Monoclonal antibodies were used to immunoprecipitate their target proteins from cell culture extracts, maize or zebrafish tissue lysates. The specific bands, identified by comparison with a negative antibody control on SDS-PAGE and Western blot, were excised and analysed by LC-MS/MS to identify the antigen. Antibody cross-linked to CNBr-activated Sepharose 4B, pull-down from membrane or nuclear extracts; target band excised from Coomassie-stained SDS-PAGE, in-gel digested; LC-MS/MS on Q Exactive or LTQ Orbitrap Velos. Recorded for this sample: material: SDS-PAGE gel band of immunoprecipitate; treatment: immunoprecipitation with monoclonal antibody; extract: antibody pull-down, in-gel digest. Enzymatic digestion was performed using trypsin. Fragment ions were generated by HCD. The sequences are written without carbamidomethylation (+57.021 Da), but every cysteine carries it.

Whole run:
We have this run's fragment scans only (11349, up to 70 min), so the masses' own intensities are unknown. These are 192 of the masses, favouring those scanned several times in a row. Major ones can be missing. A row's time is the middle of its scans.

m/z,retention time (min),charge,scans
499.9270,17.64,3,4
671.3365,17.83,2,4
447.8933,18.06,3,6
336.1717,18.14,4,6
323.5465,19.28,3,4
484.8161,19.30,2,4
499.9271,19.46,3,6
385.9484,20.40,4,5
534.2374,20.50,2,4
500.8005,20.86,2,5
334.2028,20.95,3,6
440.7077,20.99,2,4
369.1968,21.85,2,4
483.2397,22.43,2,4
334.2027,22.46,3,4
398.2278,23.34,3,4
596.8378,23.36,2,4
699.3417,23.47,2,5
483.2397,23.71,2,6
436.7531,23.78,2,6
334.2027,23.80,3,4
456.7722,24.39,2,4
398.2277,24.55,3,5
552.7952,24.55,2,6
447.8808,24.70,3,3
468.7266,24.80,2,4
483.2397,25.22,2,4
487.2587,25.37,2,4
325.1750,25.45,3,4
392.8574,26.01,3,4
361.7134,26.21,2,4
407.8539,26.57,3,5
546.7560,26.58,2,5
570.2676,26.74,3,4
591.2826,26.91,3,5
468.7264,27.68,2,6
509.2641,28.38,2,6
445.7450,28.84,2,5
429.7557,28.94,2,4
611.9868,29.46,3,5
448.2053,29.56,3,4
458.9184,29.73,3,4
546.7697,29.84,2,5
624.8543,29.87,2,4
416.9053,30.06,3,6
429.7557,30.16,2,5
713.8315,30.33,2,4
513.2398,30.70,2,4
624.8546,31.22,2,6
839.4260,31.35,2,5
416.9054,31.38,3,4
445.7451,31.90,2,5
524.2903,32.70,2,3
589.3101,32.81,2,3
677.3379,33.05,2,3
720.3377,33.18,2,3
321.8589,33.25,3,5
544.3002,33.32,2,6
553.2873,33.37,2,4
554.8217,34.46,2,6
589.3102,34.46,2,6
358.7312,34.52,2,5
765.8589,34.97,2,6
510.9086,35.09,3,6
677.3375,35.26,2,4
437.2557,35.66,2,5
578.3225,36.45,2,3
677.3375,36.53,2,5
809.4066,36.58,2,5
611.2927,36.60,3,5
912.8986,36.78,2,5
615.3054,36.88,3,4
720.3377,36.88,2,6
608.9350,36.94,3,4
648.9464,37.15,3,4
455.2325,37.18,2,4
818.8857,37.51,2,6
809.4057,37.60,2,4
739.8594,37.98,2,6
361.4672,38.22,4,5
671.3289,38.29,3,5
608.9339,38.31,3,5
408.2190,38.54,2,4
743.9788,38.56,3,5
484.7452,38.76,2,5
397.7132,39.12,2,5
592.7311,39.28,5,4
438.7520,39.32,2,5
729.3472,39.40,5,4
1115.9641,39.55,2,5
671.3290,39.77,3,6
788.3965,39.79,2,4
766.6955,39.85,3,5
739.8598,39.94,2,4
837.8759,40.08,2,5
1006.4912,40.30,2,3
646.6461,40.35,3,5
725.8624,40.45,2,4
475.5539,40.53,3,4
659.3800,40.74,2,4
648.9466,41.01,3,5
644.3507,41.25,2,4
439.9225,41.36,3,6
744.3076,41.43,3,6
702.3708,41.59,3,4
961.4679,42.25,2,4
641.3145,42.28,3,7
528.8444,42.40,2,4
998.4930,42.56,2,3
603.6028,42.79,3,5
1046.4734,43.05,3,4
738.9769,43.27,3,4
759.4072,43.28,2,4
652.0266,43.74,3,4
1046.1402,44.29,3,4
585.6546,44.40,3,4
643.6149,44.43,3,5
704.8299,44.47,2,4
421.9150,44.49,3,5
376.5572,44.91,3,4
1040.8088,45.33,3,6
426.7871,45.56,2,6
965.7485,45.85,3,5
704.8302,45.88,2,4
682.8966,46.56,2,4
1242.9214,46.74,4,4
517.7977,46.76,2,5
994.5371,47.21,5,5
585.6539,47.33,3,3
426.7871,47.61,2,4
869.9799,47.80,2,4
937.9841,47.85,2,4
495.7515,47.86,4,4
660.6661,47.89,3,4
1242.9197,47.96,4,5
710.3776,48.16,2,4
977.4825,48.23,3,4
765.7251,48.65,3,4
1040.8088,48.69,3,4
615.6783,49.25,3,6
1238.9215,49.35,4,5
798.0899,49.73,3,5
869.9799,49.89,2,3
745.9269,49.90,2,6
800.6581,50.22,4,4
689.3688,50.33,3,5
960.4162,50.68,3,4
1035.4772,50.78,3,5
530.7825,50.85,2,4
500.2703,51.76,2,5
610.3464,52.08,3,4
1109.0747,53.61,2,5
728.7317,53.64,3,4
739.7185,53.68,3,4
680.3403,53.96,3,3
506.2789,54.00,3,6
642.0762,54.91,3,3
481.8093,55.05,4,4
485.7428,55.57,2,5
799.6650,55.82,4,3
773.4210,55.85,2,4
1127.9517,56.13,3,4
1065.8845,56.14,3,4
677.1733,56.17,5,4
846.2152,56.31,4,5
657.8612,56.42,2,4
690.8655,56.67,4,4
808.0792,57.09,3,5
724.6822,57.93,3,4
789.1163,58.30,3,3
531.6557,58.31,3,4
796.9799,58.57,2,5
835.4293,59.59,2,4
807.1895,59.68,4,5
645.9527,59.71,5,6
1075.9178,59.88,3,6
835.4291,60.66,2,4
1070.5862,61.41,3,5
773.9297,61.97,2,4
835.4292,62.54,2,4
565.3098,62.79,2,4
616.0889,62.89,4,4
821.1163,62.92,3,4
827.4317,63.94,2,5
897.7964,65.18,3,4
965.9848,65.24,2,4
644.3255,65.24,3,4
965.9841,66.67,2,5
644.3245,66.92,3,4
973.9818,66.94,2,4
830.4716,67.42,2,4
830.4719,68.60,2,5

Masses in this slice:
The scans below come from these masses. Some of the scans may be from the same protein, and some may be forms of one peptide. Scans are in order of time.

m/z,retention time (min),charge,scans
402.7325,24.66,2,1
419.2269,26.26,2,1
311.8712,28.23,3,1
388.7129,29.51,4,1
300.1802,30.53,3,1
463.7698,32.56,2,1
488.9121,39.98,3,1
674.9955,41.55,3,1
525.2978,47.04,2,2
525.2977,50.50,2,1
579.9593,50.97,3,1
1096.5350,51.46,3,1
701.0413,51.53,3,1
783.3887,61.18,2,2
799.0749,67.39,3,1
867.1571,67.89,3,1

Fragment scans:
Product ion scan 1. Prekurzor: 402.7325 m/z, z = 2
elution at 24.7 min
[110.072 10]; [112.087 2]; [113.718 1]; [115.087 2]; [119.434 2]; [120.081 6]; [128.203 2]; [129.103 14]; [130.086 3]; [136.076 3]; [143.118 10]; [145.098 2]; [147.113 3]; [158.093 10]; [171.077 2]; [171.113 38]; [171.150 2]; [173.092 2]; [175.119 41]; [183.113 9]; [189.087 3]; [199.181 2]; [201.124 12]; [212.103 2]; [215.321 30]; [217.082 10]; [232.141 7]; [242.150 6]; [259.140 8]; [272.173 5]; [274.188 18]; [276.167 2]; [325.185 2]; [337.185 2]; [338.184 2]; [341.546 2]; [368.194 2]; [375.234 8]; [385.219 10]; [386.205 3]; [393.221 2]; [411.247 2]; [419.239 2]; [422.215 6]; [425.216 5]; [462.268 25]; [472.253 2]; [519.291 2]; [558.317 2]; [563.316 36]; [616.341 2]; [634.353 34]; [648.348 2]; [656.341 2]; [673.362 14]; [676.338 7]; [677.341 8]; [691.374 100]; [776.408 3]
Sequence: LGATSVTR
Chance of being right: 0.99
Assigned peaks:
| m/z | ion |
|---|---|
| 175.119 | y1 |
| 276.167 | y2 |
| 375.234 | y3 |
| 462.268 | y4 |
| 563.316 | y5 |
| 634.353 | y6 |
| 691.374 | y7 |
| 171.113 | b2 |
| 242.150 | b3 |
| 158.093 | y1-NH3 |
| 259.140 | y2-NH3 |
| 616.341 | y6-H2O |
| 673.362 | y7-H2O |
| 337.185 | y7-H2O(2+) |
| 325.185 | b4-H2O |
| 143.118 | a2 |
| 145.098 | AT-CO internal |
| 171.077 | TS-H2O internal |
| 173.092 | AT internal |
| 183.113 | VT-H2O internal |
| 189.087 | TS internal |
| 201.124 | VT internal |
| 112.087 | immonium R-NH3 |

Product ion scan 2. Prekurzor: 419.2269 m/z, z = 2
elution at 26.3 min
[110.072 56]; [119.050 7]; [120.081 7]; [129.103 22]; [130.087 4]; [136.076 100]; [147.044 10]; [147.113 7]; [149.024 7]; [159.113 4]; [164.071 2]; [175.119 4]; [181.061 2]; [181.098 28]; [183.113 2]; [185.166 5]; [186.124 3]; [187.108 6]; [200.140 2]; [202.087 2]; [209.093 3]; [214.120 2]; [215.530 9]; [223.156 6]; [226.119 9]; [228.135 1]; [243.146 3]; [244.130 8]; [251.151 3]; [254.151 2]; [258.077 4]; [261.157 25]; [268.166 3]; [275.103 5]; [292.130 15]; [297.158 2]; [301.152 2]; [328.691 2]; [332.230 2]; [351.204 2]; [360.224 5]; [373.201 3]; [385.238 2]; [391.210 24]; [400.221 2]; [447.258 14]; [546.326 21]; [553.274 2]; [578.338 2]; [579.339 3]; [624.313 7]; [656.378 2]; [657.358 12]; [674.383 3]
Sequence: YQAQISK
Chance of being right: 0.55
Assigned peaks:
| m/z | ion |
|---|---|
| 147.113 | y1 |
| 546.326 | y5 |
| 674.383 | y6 |
| 292.130 | b2 |
| 129.103 | y1-H2O |
| 130.087 | y1-NH3 |
| 656.378 | y6-H2O |
| 657.358 | y6-NH3 |
| 328.691 | y6-H2O(2+) |
| 275.103 | b2-NH3 |
| 400.221 | AQIS internal |
| 136.076 | immonium Y |

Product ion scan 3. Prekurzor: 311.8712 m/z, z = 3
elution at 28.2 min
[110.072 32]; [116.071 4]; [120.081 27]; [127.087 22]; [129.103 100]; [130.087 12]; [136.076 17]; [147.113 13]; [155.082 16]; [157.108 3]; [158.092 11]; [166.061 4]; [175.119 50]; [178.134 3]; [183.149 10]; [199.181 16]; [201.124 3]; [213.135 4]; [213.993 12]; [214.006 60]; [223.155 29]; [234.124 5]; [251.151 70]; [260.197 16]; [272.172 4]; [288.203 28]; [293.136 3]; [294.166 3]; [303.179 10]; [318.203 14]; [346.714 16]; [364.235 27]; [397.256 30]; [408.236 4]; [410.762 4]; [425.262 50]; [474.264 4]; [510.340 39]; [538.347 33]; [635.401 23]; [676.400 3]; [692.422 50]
Sequence: IKGPLHIR
Chance of being right: 0.99
Assigned peaks:
| m/z | ion |
|---|---|
| 175.119 | y1 |
| 288.203 | y2 |
| 425.262 | y3 |
| 213.135 | y3(2+) |
| 538.347 | y4 |
| 635.401 | y5 |
| 318.203 | y5(2+) |
| 692.422 | y6 |
| 346.714 | y6(2+) |
| 410.762 | y7(2+) |
| 157.108 | y1-H2O |
| 158.092 | y1-NH3 |
| 408.236 | y3-NH3 |
| 364.235 | LHI internal |
| 110.072 | immonium H |

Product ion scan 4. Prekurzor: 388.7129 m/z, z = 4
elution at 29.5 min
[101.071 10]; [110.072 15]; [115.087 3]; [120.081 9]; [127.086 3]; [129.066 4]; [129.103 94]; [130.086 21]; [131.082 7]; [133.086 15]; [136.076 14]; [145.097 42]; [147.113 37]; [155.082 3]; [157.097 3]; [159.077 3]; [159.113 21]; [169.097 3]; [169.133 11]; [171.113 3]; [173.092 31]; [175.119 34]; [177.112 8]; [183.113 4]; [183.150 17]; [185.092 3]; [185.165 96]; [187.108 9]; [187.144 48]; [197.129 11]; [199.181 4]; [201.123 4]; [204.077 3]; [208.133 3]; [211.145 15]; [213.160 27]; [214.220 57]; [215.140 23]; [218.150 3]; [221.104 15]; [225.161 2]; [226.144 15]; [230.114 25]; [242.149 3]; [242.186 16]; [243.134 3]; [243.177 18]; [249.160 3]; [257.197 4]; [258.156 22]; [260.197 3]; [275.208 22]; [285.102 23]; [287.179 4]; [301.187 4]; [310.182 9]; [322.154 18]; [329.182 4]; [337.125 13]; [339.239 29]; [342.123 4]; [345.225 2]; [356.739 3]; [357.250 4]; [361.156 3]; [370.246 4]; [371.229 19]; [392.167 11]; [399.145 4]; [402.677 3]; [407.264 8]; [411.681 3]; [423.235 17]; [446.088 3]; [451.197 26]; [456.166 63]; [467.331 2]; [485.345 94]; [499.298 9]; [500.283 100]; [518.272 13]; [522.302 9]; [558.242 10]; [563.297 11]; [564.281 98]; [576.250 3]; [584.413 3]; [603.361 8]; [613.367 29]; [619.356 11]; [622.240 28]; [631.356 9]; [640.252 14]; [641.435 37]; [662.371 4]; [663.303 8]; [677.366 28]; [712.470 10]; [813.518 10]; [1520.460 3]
Sequence: M(+15.99)HGGGPSVTAGVPLKK
Chance of being right: 0.99
Assigned peaks:
| m/z | ion |
|---|---|
| 147.113 | y1 |
| 275.208 | y2 |
| 485.345 | y4 |
| 243.177 | y4(2+) |
| 584.413 | y5 |
| 641.435 | y6 |
| 712.470 | y7 |
| 356.739 | y7(2+) |
| 813.518 | y8 |
| 407.264 | y8(2+) |
| 285.102 | b2 |
| 342.123 | b3 |
| 399.145 | b4 |
| 456.166 | b5 |
| 640.252 | b7 |
| 129.103 | y1-H2O |
| 130.086 | y1-NH3 |
| 257.197 | y2-H2O |
| 467.331 | y4-H2O |
| 221.104 | b2-CH4SO |
| 392.167 | b5-CH4SO |
| 576.250 | b7-CH4SO |
| 622.240 | b7-H2O |
| 361.156 | b8-H2O(2+) |
| 411.681 | b9-H2O(2+) |
| 230.114 | TAG internal |
| 329.182 | VTAG internal |
| 339.239 | PLK internal |
| 110.072 | immonium H |

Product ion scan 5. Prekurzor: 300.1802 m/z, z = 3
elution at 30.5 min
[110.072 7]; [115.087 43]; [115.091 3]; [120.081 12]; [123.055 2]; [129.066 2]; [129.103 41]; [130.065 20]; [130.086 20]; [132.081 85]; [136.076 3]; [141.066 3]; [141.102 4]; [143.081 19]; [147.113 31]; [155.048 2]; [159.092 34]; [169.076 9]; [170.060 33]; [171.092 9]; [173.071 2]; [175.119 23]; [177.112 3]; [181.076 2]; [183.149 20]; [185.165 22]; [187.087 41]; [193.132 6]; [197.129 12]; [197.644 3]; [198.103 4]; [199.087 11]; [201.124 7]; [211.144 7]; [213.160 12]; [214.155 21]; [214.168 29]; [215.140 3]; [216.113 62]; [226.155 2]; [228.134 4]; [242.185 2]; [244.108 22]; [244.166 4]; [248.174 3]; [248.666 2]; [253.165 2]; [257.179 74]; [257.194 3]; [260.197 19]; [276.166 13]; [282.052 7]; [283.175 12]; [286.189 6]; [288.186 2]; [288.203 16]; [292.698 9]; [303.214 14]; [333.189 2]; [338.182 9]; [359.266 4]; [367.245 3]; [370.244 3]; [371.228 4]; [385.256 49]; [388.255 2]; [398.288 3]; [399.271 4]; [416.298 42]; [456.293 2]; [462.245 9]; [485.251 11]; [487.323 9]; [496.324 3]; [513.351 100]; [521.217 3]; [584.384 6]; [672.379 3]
Sequence: GWAAPIRK
Chance of being right: 0.99
Assigned peaks:
| m/z | ion |
|---|---|
| 147.113 | y1 |
| 303.214 | y2 |
| 416.298 | y3 |
| 513.351 | y4 |
| 257.179 | y4(2+) |
| 584.384 | y5 |
| 292.698 | y5(2+) |
| 244.108 | b2 |
| 129.103 | y1-H2O |
| 130.086 | y1-NH3 |
| 286.189 | y2-NH3 |
| 398.288 | y3-H2O |
| 399.271 | y3-NH3 |
| 496.324 | y4-NH3 |
| 248.666 | y4-NH3(2+) |
| 216.113 | a2 |
| 367.245 | PIR internal |
| 159.092 | immonium W |

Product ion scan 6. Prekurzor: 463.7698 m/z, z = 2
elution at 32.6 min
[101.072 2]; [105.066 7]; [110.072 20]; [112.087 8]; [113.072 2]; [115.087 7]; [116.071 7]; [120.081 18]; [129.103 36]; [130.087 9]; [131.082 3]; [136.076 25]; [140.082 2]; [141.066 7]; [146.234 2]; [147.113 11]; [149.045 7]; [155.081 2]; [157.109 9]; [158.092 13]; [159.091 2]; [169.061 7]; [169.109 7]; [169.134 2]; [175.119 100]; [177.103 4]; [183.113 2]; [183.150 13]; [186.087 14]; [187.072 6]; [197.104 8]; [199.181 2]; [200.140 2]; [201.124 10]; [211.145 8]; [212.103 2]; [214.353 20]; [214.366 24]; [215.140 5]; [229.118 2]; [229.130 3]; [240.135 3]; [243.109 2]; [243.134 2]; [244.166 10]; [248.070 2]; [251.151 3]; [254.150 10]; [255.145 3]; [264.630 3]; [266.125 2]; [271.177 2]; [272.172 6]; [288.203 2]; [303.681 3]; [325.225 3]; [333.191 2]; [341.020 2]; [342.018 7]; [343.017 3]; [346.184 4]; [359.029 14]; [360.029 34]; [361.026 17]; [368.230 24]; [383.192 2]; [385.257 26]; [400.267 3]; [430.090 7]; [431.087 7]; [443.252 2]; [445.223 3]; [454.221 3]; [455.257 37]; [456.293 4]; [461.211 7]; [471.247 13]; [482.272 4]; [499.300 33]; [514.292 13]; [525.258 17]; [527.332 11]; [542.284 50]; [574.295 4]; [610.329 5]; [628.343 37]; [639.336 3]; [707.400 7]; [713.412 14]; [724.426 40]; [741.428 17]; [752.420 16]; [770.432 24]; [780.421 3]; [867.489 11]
Sequence: RGWAAPIR
Chance of being right: 0.99
Assigned peaks:
| m/z | ion |
|---|---|
| 175.119 | y1 |
| 288.203 | y2 |
| 385.257 | y3 |
| 456.293 | y4 |
| 527.332 | y5 |
| 713.412 | y6 |
| 770.432 | y7 |
| 471.247 | b4 |
| 542.284 | b5 |
| 639.336 | b6 |
| 752.420 | b7 |
| 157.109 | y1-H2O |
| 158.092 | y1-NH3 |
| 271.177 | y2-NH3 |
| 368.230 | y3-NH3 |
| 197.104 | b2-NH3 |
| 454.221 | b4-NH3 |
| 525.258 | b5-NH3 |
| 443.252 | a4 |
| 514.292 | a5 |
| 724.426 | a7 |
| 455.257 | precursor-NH3(2+) |
| 240.135 | AAP internal |
| 112.087 | immonium R-NH3 |
| 159.091 | immonium W |

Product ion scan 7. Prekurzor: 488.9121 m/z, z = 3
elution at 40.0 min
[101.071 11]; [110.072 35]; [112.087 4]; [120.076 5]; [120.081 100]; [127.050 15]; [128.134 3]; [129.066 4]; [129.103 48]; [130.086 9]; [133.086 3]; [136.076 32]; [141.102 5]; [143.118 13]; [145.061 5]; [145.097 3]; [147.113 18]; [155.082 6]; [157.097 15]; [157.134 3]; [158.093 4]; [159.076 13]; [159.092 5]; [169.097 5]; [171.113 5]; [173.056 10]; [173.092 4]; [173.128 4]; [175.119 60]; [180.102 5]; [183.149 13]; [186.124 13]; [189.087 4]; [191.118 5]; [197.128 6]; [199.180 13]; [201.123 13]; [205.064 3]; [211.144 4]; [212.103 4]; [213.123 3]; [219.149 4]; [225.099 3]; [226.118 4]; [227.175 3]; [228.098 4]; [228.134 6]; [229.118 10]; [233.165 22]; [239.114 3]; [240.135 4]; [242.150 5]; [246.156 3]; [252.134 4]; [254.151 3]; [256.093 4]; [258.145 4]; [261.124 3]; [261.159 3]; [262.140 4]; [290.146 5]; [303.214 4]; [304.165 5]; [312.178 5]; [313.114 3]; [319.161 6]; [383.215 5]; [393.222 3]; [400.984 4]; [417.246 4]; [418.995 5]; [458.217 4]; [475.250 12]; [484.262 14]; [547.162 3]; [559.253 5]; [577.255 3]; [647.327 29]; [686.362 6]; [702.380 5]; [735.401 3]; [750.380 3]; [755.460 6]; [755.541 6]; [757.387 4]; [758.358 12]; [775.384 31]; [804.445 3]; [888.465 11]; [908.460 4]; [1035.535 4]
Sequence: GDTGVFLQYTHAR
Chance of being right: 0.99
Assigned peaks:
| m/z | ion |
|---|---|
| 175.119 | y1 |
| 246.156 | y2 |
| 383.215 | y3 |
| 484.262 | y4 |
| 647.327 | y5 |
| 775.384 | y6 |
| 888.465 | y7 |
| 1035.535 | y8 |
| 173.056 | b2 |
| 158.093 | y1-NH3 |
| 758.358 | y6-NH3 |
| 256.093 | b3-H2O |
| 313.114 | b4-H2O |
| 559.253 | b6-H2O |
| 145.061 | a2 |
| 129.103 | GV-CO internal |
| 157.097 | GV internal |
| 159.076 | TG internal |
| 233.165 | FL-CO internal |
| 239.114 | TH internal |
| 240.135 | TGV-H2O internal |
| 242.150 | LQ internal |
| 258.145 | TGV internal |
| 261.159 | FL internal |
| 304.165 | GVF internal |
| 417.246 | GVFL internal |
| 101.071 | immonium Q |
| 110.072 | immonium H |
| 112.087 | immonium R-NH3 |
| 120.081 | immonium F |
| 136.076 | immonium Y |

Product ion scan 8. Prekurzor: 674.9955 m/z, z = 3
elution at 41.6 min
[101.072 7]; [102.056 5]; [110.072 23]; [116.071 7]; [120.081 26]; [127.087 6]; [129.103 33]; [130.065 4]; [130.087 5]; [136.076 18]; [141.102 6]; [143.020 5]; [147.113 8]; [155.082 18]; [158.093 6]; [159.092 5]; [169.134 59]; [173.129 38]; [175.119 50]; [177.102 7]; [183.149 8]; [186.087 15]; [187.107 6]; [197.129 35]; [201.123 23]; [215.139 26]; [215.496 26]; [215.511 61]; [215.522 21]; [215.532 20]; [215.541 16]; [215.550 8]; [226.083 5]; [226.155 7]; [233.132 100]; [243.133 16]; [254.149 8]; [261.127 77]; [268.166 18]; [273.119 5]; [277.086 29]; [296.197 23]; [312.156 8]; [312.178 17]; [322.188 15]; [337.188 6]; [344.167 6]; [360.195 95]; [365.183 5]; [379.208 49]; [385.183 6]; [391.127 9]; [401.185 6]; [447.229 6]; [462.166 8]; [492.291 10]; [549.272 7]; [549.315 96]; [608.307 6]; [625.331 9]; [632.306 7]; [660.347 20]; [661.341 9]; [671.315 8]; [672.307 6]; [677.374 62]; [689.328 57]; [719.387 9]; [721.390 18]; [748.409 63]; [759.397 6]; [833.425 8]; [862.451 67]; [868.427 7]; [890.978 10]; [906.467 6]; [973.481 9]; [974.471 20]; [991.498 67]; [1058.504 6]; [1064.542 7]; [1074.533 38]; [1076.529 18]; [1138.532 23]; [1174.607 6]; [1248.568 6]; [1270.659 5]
Sequence: M(+15.99)LVSGQGPVM(+15.99)ENAQGLGFR
Chance of being right: 0.99
Assigned peaks:
| m/z | ion |
|---|---|
| 175.119 | y1 |
| 322.188 | y2 |
| 379.208 | y3 |
| 492.291 | y4 |
| 549.315 | y5 |
| 677.374 | y6 |
| 748.409 | y7 |
| 862.451 | y8 |
| 991.498 | y9 |
| 1138.532 | y10 |
| 261.127 | b2 |
| 360.195 | b3 |
| 447.229 | b4 |
| 632.306 | b6 |
| 689.328 | b7 |
| 158.093 | y1-NH3 |
| 660.347 | y6-NH3 |
| 973.481 | y9-H2O |
| 974.471 | y9-NH3 |
| 1074.533 | y10-CH4SO |
| 1270.659 | y12-CH4SO |
| 197.129 | b2-CH4SO |
| 296.197 | b3-CH4SO |
| 625.331 | b7-CH4SO |
| 671.315 | b7-H2O |
| 672.307 | b7-NH3 |
| 868.427 | b9-NH3 |
| 233.132 | a2 |
| 127.087 | GP-CO internal |
| 155.082 | GP internal |
| 186.087 | GQ internal |
| 187.107 | VS internal |
| 254.149 | GPV internal |
| 273.119 | SGQ internal |
| 277.086 | M(+15.99)E internal |
| 391.127 | M(+15.99)EN internal |
| 401.185 | GPVM(+15.99) internal |
| 462.166 | M(+15.99)ENA internal |
| 101.072 | immonium Q |
| 102.056 | immonium E |
| 120.081 | immonium F |

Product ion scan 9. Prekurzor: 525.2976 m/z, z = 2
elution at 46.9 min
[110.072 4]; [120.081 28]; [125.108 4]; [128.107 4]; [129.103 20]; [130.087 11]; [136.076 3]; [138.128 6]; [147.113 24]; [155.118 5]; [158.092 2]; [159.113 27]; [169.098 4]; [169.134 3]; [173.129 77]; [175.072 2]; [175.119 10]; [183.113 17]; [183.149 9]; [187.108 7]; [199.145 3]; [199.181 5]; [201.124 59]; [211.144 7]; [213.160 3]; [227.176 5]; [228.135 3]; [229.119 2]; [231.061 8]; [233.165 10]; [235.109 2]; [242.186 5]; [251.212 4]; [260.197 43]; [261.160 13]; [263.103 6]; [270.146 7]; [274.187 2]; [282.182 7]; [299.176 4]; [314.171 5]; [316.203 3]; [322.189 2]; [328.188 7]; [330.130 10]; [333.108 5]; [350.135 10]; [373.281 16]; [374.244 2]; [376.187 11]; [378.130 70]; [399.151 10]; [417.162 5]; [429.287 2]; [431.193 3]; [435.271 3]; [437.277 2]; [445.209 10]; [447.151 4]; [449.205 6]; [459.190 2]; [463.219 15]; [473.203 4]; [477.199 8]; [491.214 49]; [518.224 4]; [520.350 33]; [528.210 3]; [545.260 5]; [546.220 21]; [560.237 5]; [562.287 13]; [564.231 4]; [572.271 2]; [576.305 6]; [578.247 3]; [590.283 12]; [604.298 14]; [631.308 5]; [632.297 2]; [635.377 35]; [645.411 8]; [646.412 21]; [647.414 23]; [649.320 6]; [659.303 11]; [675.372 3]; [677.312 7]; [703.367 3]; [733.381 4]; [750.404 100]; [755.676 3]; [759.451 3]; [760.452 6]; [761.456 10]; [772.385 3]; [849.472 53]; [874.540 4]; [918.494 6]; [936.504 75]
Sequence: LDFDVSILK
Chance of being right: 0.99
Assigned peaks:
| m/z | ion |
|---|---|
| 147.113 | y1 |
| 260.197 | y2 |
| 373.281 | y3 |
| 936.504 | y8 |
| 229.119 | b2 |
| 376.187 | b3 |
| 491.214 | b4 |
| 590.283 | b5 |
| 677.312 | b6 |
| 129.103 | y1-H2O |
| 130.087 | y1-NH3 |
| 242.186 | y2-H2O |
| 918.494 | y8-H2O |
| 473.203 | b4-H2O |
| 572.271 | b5-H2O |
| 659.303 | b6-H2O |
| 772.385 | b7-H2O |
| 201.124 | a2 |
| 463.219 | a4 |
| 562.287 | a5 |
| 649.320 | a6 |
| 378.130 | DFD internal |
| 449.205 | FDVS internal |
| 477.199 | DFDV internal |
| 120.081 | immonium F |

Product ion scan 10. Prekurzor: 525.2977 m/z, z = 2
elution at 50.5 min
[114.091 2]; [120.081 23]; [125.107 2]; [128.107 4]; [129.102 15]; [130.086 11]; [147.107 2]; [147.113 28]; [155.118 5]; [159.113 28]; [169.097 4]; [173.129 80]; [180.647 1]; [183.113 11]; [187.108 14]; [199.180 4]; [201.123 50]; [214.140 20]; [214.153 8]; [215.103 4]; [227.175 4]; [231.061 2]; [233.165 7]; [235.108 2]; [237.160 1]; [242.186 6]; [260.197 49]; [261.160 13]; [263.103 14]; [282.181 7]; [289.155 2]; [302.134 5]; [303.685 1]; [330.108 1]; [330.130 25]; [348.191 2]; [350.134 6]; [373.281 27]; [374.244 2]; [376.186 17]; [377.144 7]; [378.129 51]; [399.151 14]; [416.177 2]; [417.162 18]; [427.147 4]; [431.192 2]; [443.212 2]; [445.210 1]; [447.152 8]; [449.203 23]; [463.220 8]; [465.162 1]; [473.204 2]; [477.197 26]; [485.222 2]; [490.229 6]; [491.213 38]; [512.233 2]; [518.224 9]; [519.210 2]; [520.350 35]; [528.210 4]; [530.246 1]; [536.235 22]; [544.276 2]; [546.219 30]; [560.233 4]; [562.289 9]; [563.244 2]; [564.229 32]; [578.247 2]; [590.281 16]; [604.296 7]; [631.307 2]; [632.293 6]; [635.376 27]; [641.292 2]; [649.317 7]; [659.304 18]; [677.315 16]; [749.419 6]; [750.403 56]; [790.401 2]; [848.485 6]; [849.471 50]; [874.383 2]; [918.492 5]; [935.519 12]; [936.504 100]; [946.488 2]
The same precursor as scan 9, but 4 min later. Recurring here: scan 9's b3, b4, b5, b6, y1, y2, y3 and y8.
Sequence: LDFDVSILK
Chance of being right: 0.98
Assigned peaks:
| m/z | ion |
|---|---|
| 147.113 | y1 |
| 260.197 | y2 |
| 373.281 | y3 |
| 936.504 | y8 |
| 376.186 | b3 |
| 491.213 | b4 |
| 590.281 | b5 |
| 677.315 | b6 |
| 790.401 | b7 |
| 129.102 | y1-H2O |
| 130.086 | y1-NH3 |
| 242.186 | y2-H2O |
| 918.492 | y8-H2O |
| 473.204 | b4-H2O |
| 659.304 | b6-H2O |
| 201.123 | a2 |
| 348.191 | a3 |
| 463.220 | a4 |
| 562.289 | a5 |
| 649.317 | a6 |
| 302.134 | DVS internal |
| 378.129 | DFD internal |
| 449.203 | FDVS internal |
| 477.197 | DFDV internal |
| 120.081 | immonium F |
Apparently also in the isolation window: ISVNDFIIK (2+, m/z 524.81): y4 520.350, y5 635.376, y6 749.419, y7 848.485, y8 935.519

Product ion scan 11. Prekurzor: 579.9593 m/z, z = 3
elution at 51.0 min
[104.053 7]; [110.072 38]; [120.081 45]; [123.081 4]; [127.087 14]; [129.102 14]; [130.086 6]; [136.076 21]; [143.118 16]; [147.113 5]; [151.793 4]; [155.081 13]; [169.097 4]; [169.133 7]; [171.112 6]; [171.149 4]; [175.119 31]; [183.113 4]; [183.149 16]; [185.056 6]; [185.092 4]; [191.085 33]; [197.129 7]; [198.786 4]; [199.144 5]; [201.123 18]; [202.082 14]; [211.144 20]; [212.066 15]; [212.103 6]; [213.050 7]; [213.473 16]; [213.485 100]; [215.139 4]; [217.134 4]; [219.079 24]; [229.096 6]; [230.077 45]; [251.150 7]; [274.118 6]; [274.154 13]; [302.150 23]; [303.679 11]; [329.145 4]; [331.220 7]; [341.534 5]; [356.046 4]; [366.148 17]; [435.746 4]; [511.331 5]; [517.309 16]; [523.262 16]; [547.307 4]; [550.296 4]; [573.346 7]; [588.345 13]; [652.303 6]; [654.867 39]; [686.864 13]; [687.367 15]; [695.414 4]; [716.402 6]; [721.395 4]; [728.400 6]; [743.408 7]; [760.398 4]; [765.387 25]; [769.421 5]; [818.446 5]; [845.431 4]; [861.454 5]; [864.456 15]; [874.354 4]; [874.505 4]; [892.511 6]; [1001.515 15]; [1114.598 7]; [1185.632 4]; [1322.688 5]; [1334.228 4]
Sequence: M(+15.99)AFPLLDM(+15.99)VDLERR
Chance of being right: 0.90
Assigned peaks:
| m/z | ion |
|---|---|
| 175.119 | y1 |
| 331.220 | y2 |
| 573.346 | y4 |
| 686.864 | y11(2+) |
| 760.398 | y12(2+) |
| 219.079 | b2 |
| 366.148 | b3 |
| 769.421 | y6-H2O |
| 654.867 | y11-CH4SO(2+) |
| 728.400 | y12-CH4SO(2+) |
| 155.081 | b2-CH4SO |
| 302.150 | b3-CH4SO |
| 191.085 | a2 |
| 104.053 | immonium M |
| 120.081 | immonium F |
| 687.367 | y11(2+) 13C |

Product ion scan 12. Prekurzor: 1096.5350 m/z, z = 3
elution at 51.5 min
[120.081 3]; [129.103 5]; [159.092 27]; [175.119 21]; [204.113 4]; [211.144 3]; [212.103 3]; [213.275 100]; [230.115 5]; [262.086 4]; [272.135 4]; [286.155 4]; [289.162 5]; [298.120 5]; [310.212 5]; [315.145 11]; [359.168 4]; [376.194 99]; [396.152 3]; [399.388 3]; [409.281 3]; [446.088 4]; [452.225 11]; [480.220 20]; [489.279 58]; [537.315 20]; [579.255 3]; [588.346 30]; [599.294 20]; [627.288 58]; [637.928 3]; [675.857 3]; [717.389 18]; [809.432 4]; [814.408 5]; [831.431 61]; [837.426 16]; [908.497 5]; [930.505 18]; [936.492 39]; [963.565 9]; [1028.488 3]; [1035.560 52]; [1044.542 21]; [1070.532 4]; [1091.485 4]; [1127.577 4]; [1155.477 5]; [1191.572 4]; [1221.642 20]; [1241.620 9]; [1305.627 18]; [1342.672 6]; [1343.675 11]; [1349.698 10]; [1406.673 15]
Sequence: LNDHFPLVVWQTGSGTQTNM(+15.99)NVNEVISNR at M+1
Chance of being right: 0.90
Assigned peaks:
| m/z | ion |
|---|---|
| 175.119 | y1 |
| 289.162 | y2 |
| 376.194 | y3 |
| 489.279 | y4 |
| 588.346 | y5 |
| 717.389 | y6 |
| 831.431 | y7 |
| 930.505 | y8 |
| 1044.542 | y9 |
| 1191.572 | y10 |
| 1305.627 | y11 |
| 1406.673 | y12 |
| 480.220 | b4 |
| 627.288 | b5 |
| 837.426 | b7 |
| 936.492 | b8 |
| 1035.560 | b9 |
| 1221.642 | b10 |
| 1349.698 | b11 |
| 272.135 | y2-NH3 |
| 359.168 | y3-NH3 |
| 814.408 | y7-NH3 |
| 1127.577 | y10-CH4SO |
| 1241.620 | y11-CH4SO |
| 1342.672 | y12-CH4SO |
| 452.225 | a4 |
| 599.294 | a5 |
| 809.432 | a7 |
| 908.497 | a8 |
| 211.144 | PL internal |
| 212.103 | QT-H2O internal |
| 230.115 | QT internal |
| 262.086 | NM(+15.99) internal |
| 286.155 | VW internal |
| 310.212 | PLV internal |
| 315.145 | WQ internal |
| 409.281 | PLVV internal |
| 120.081 | immonium F |
| 159.092 | immonium W |
| 1343.675 | y12-CH4SO 13C |

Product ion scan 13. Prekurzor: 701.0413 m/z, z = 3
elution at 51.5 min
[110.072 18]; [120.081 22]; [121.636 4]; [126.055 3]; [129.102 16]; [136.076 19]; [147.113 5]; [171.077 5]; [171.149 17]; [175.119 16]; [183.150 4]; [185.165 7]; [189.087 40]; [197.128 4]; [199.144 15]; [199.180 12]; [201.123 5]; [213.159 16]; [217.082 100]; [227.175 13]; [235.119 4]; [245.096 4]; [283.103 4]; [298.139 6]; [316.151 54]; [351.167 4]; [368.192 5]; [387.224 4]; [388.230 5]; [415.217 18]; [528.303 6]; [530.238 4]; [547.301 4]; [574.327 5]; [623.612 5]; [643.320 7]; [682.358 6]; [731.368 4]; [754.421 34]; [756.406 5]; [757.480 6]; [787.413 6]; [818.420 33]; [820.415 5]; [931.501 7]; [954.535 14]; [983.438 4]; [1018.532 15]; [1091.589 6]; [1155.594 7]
Sequence: SEVVILFSAHSLPM(+15.99)SVVNR
Chance of being right: 0.99
Assigned peaks:
| m/z | ion |
|---|---|
| 175.119 | y1 |
| 388.230 | y3 |
| 574.327 | y5 |
| 818.420 | y7 |
| 931.501 | y8 |
| 1018.532 | y9 |
| 1155.594 | y10 |
| 787.413 | y14(2+) |
| 217.082 | b2 |
| 316.151 | b3 |
| 415.217 | b4 |
| 528.303 | b5 |
| 754.421 | y7-CH4SO |
| 954.535 | y9-CH4SO |
| 1091.589 | y10-CH4SO |
| 298.139 | b3-H2O |
| 189.087 | a2 |
| 387.224 | a4 |
| 171.149 | VV-CO internal |
| 185.165 | VI-CO internal |
| 199.144 | VV internal |
| 199.180 | IL-CO internal |
| 201.123 | SL internal |
| 213.159 | VI internal |
| 227.175 | IL internal |
| 245.096 | PM(+15.99) internal |
| 110.072 | immonium H |
| 120.081 | immonium F |

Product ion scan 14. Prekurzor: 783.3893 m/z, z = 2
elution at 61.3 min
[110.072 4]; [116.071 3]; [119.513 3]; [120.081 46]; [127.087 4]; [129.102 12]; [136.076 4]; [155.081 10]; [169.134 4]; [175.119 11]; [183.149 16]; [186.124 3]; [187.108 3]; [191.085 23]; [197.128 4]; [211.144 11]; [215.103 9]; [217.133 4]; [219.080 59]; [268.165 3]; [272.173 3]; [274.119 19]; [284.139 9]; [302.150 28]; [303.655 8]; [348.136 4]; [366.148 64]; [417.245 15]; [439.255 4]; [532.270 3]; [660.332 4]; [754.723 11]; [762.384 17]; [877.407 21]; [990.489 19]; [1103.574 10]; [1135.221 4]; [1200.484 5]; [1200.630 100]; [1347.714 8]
Relative to scan 11, this peptide measures about 172.09 Da lighter. Shared peaks include that scan's b2, b3 and y1.
Sequence: M(+15.99)AFPLLDMVDLER
Chance of being right: 0.99
Assigned peaks:
| m/z | ion |
|---|---|
| 175.119 | y1 |
| 417.245 | y3 |
| 532.270 | y4 |
| 762.384 | y6 |
| 877.407 | y7 |
| 990.489 | y8 |
| 1103.574 | y9 |
| 1200.630 | y10 |
| 219.080 | b2 |
| 366.148 | b3 |
| 155.081 | b2-CH4SO |
| 302.150 | b3-CH4SO |
| 348.136 | b3-H2O |
| 191.085 | a2 |
| 183.149 | PL-CO internal |
| 187.108 | VD-CO internal |
| 211.144 | PL internal |
| 215.103 | VD internal |
| 439.255 | PLLD internal |
| 120.081 | immonium F |

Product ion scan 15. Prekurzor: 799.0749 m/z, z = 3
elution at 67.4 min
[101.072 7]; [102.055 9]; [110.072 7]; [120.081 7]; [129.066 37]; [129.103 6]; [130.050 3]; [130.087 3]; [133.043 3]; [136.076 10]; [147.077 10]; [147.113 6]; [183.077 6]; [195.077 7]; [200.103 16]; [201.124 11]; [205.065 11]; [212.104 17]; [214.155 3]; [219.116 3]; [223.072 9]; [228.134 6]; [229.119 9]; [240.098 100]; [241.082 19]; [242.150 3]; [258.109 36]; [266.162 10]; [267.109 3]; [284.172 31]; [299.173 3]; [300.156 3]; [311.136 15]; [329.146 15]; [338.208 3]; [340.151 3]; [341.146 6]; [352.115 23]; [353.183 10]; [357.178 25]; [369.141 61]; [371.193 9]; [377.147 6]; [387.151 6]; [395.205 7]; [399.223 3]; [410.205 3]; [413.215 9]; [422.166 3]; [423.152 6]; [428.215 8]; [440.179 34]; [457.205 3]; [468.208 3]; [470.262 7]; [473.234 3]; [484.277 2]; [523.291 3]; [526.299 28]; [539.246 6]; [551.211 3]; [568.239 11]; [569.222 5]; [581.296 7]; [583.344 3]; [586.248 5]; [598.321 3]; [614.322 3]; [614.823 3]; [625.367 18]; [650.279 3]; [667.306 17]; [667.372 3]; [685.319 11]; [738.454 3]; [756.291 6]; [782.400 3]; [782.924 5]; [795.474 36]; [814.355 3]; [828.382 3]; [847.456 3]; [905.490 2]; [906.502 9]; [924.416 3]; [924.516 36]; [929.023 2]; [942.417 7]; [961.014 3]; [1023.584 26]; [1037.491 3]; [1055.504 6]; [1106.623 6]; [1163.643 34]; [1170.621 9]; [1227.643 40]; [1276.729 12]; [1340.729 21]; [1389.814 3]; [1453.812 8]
Sequence: EQEAQVEQLLGM(+15.99)VEGLVLEHK
Chance of being right: 0.99
Assigned peaks:
| m/z | ion |
|---|---|
| 147.113 | y1 |
| 284.172 | y2 |
| 413.215 | y3 |
| 526.299 | y4 |
| 625.367 | y5 |
| 738.454 | y6 |
| 795.474 | y7 |
| 924.516 | y8 |
| 1023.584 | y9 |
| 1170.621 | y10 |
| 1227.643 | y11 |
| 614.322 | y11(2+) |
| 1340.729 | y12 |
| 1453.812 | y13 |
| 905.490 | y16(2+) |
| 258.109 | b2 |
| 387.151 | b3 |
| 586.248 | b5 |
| 685.319 | b6 |
| 814.355 | b7 |
| 942.417 | b8 |
| 1055.504 | b9 |
| 129.103 | y1-H2O |
| 130.087 | y1-NH3 |
| 266.162 | y2-H2O |
| 395.205 | y3-H2O |
| 906.502 | y8-H2O |
| 1106.623 | y10-CH4SO |
| 1163.643 | y11-CH4SO |
| 1276.729 | y12-CH4SO |
| 1389.814 | y13-CH4SO |
| 782.924 | y14-NH3(2+) |
| 961.014 | y17-NH3(2+) |
| 240.098 | b2-H2O |
| 241.082 | b2-NH3 |
| 369.141 | b3-H2O |
| 440.179 | b4-H2O |
| 568.239 | b5-H2O |
| 569.222 | b5-NH3 |
| 667.306 | b6-H2O |
| 924.416 | b8-H2O |
| 1037.491 | b9-H2O |
| 102.055 | a1 |
| 200.103 | AQ internal |
| 201.124 | VE-CO internal |
| 205.065 | GM(+15.99) internal |
| 214.155 | QL-CO internal |
| 228.134 | QV internal |
| 229.119 | VE internal |
| 242.150 | QL internal |
| 267.109 | EH internal |
| 299.173 | AQV internal |
| 300.156 | EGL internal |
| 311.136 | QEA-H2O internal |
| 329.146 | QEA internal |
| 353.183 | EQL-H2O internal |
| 357.178 | QVE internal |
| 371.193 | EQL internal |
| 399.223 | VEGL internal |
| 428.215 | EAQV internal |
| 457.205 | QEAQ internal |
| 470.262 | VEQL internal |
| 484.277 | EQLL internal |
| 101.072 | immonium Q |
| 110.072 | immonium H |
| 614.823 | y11(2+) 13C |

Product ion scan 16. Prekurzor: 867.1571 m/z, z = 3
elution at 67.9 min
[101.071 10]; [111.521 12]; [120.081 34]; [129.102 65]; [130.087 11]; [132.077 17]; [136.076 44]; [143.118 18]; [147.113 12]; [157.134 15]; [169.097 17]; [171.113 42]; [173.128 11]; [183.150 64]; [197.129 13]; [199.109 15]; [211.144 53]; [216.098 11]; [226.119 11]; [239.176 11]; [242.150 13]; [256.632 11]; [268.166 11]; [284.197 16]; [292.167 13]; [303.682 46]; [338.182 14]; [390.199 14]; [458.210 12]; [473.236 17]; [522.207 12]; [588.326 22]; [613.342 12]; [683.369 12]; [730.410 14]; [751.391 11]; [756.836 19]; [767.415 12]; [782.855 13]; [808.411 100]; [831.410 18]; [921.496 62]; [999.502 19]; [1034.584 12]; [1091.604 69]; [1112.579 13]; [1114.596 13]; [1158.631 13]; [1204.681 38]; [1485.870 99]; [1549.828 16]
Sequence: GILPLVGM(+15.99)AM(+15.99)VPALLGLIGYHLYR
Chance of being right: 0.90
Assigned peaks:
| m/z | ion |
|---|---|
| 338.182 | y2 |
| 588.326 | y4 |
| 751.391 | y5 |
| 808.411 | y6 |
| 921.496 | y7 |
| 1034.584 | y8 |
| 1091.604 | y9 |
| 1204.681 | y10 |
| 1485.870 | y13 |
| 1158.631 | y21(2+) |
| 171.113 | b2 |
| 284.197 | b3 |
| 1114.596 | b11 |
| 143.118 | a2 |
| 169.097 | PA internal |
| 183.150 | LP-CO internal |
| 197.129 | VP internal |
| 211.144 | LP internal |
| 268.166 | VPA internal |
| 136.076 | immonium Y |

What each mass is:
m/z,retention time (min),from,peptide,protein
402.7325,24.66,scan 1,LGATSVTR,GIMAP1
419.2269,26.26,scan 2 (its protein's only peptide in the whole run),YQAQISK (uncertain),"protein-serine/threonine phosphatase (A0A1D6EI98), if the peptide is right (rests on one peptide)"
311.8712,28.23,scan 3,IKGPLHIR,IBA57
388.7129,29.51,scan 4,M(+15.99)HGGGPSVTAGVPLKK,MTHFD1L
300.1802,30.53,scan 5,GWAAPIRK,HDHD5
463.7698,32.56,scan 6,RGWAAPIR,HDHD5
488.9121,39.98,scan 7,GDTGVFLQYTHAR,RARS2
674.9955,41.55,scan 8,M(+15.99)LVSGQGPVM(+15.99)ENAQGLGFR,HDHD5
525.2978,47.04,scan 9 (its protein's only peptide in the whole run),LDFDVSILK,Protein FATTY ACID EXPORT 1 chloroplastic (A0A1D6F522) (rests on one peptide)
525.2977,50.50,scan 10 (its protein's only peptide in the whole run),LDFDVSILK,Protein FATTY ACID EXPORT 1 chloroplastic (A0A1D6F522) (rests on one peptide)
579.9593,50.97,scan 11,M(+15.99)AFPLLDM(+15.99)VDLERR,HDHD5
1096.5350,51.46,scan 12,LNDHFPLVVWQTGSGTQTNM(+15.99)NVNEVISNR at M+1,FH
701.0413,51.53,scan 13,SEVVILFSAHSLPM(+15.99)SVVNR,FECH
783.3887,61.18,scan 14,M(+15.99)AFPLLDMVDLER,HDHD5
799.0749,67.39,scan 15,EQEAQVEQLLGM(+15.99)VEGLVLEHK,GIMAP1
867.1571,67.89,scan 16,GILPLVGM(+15.99)AM(+15.99)VPALLGLIGYHLYR,FKBP11

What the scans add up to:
- Scans 1 and 15: 2 peptides of GTPase IMAP family member 1 (GIMAP1, Q8WWP7, Homo sapiens). These scans cover residues 57-64 and 196-216 of its 306 residues.
- Scans 5, 6, 8, 11 and 14: 5 peptides of Haloacid dehalogenase-like hydrolase domain-containing 5 (HDHD5, Q9BXW7, Homo sapiens). These scans cover residues 134-152, 162-175 and 299-307 of its 423 residues.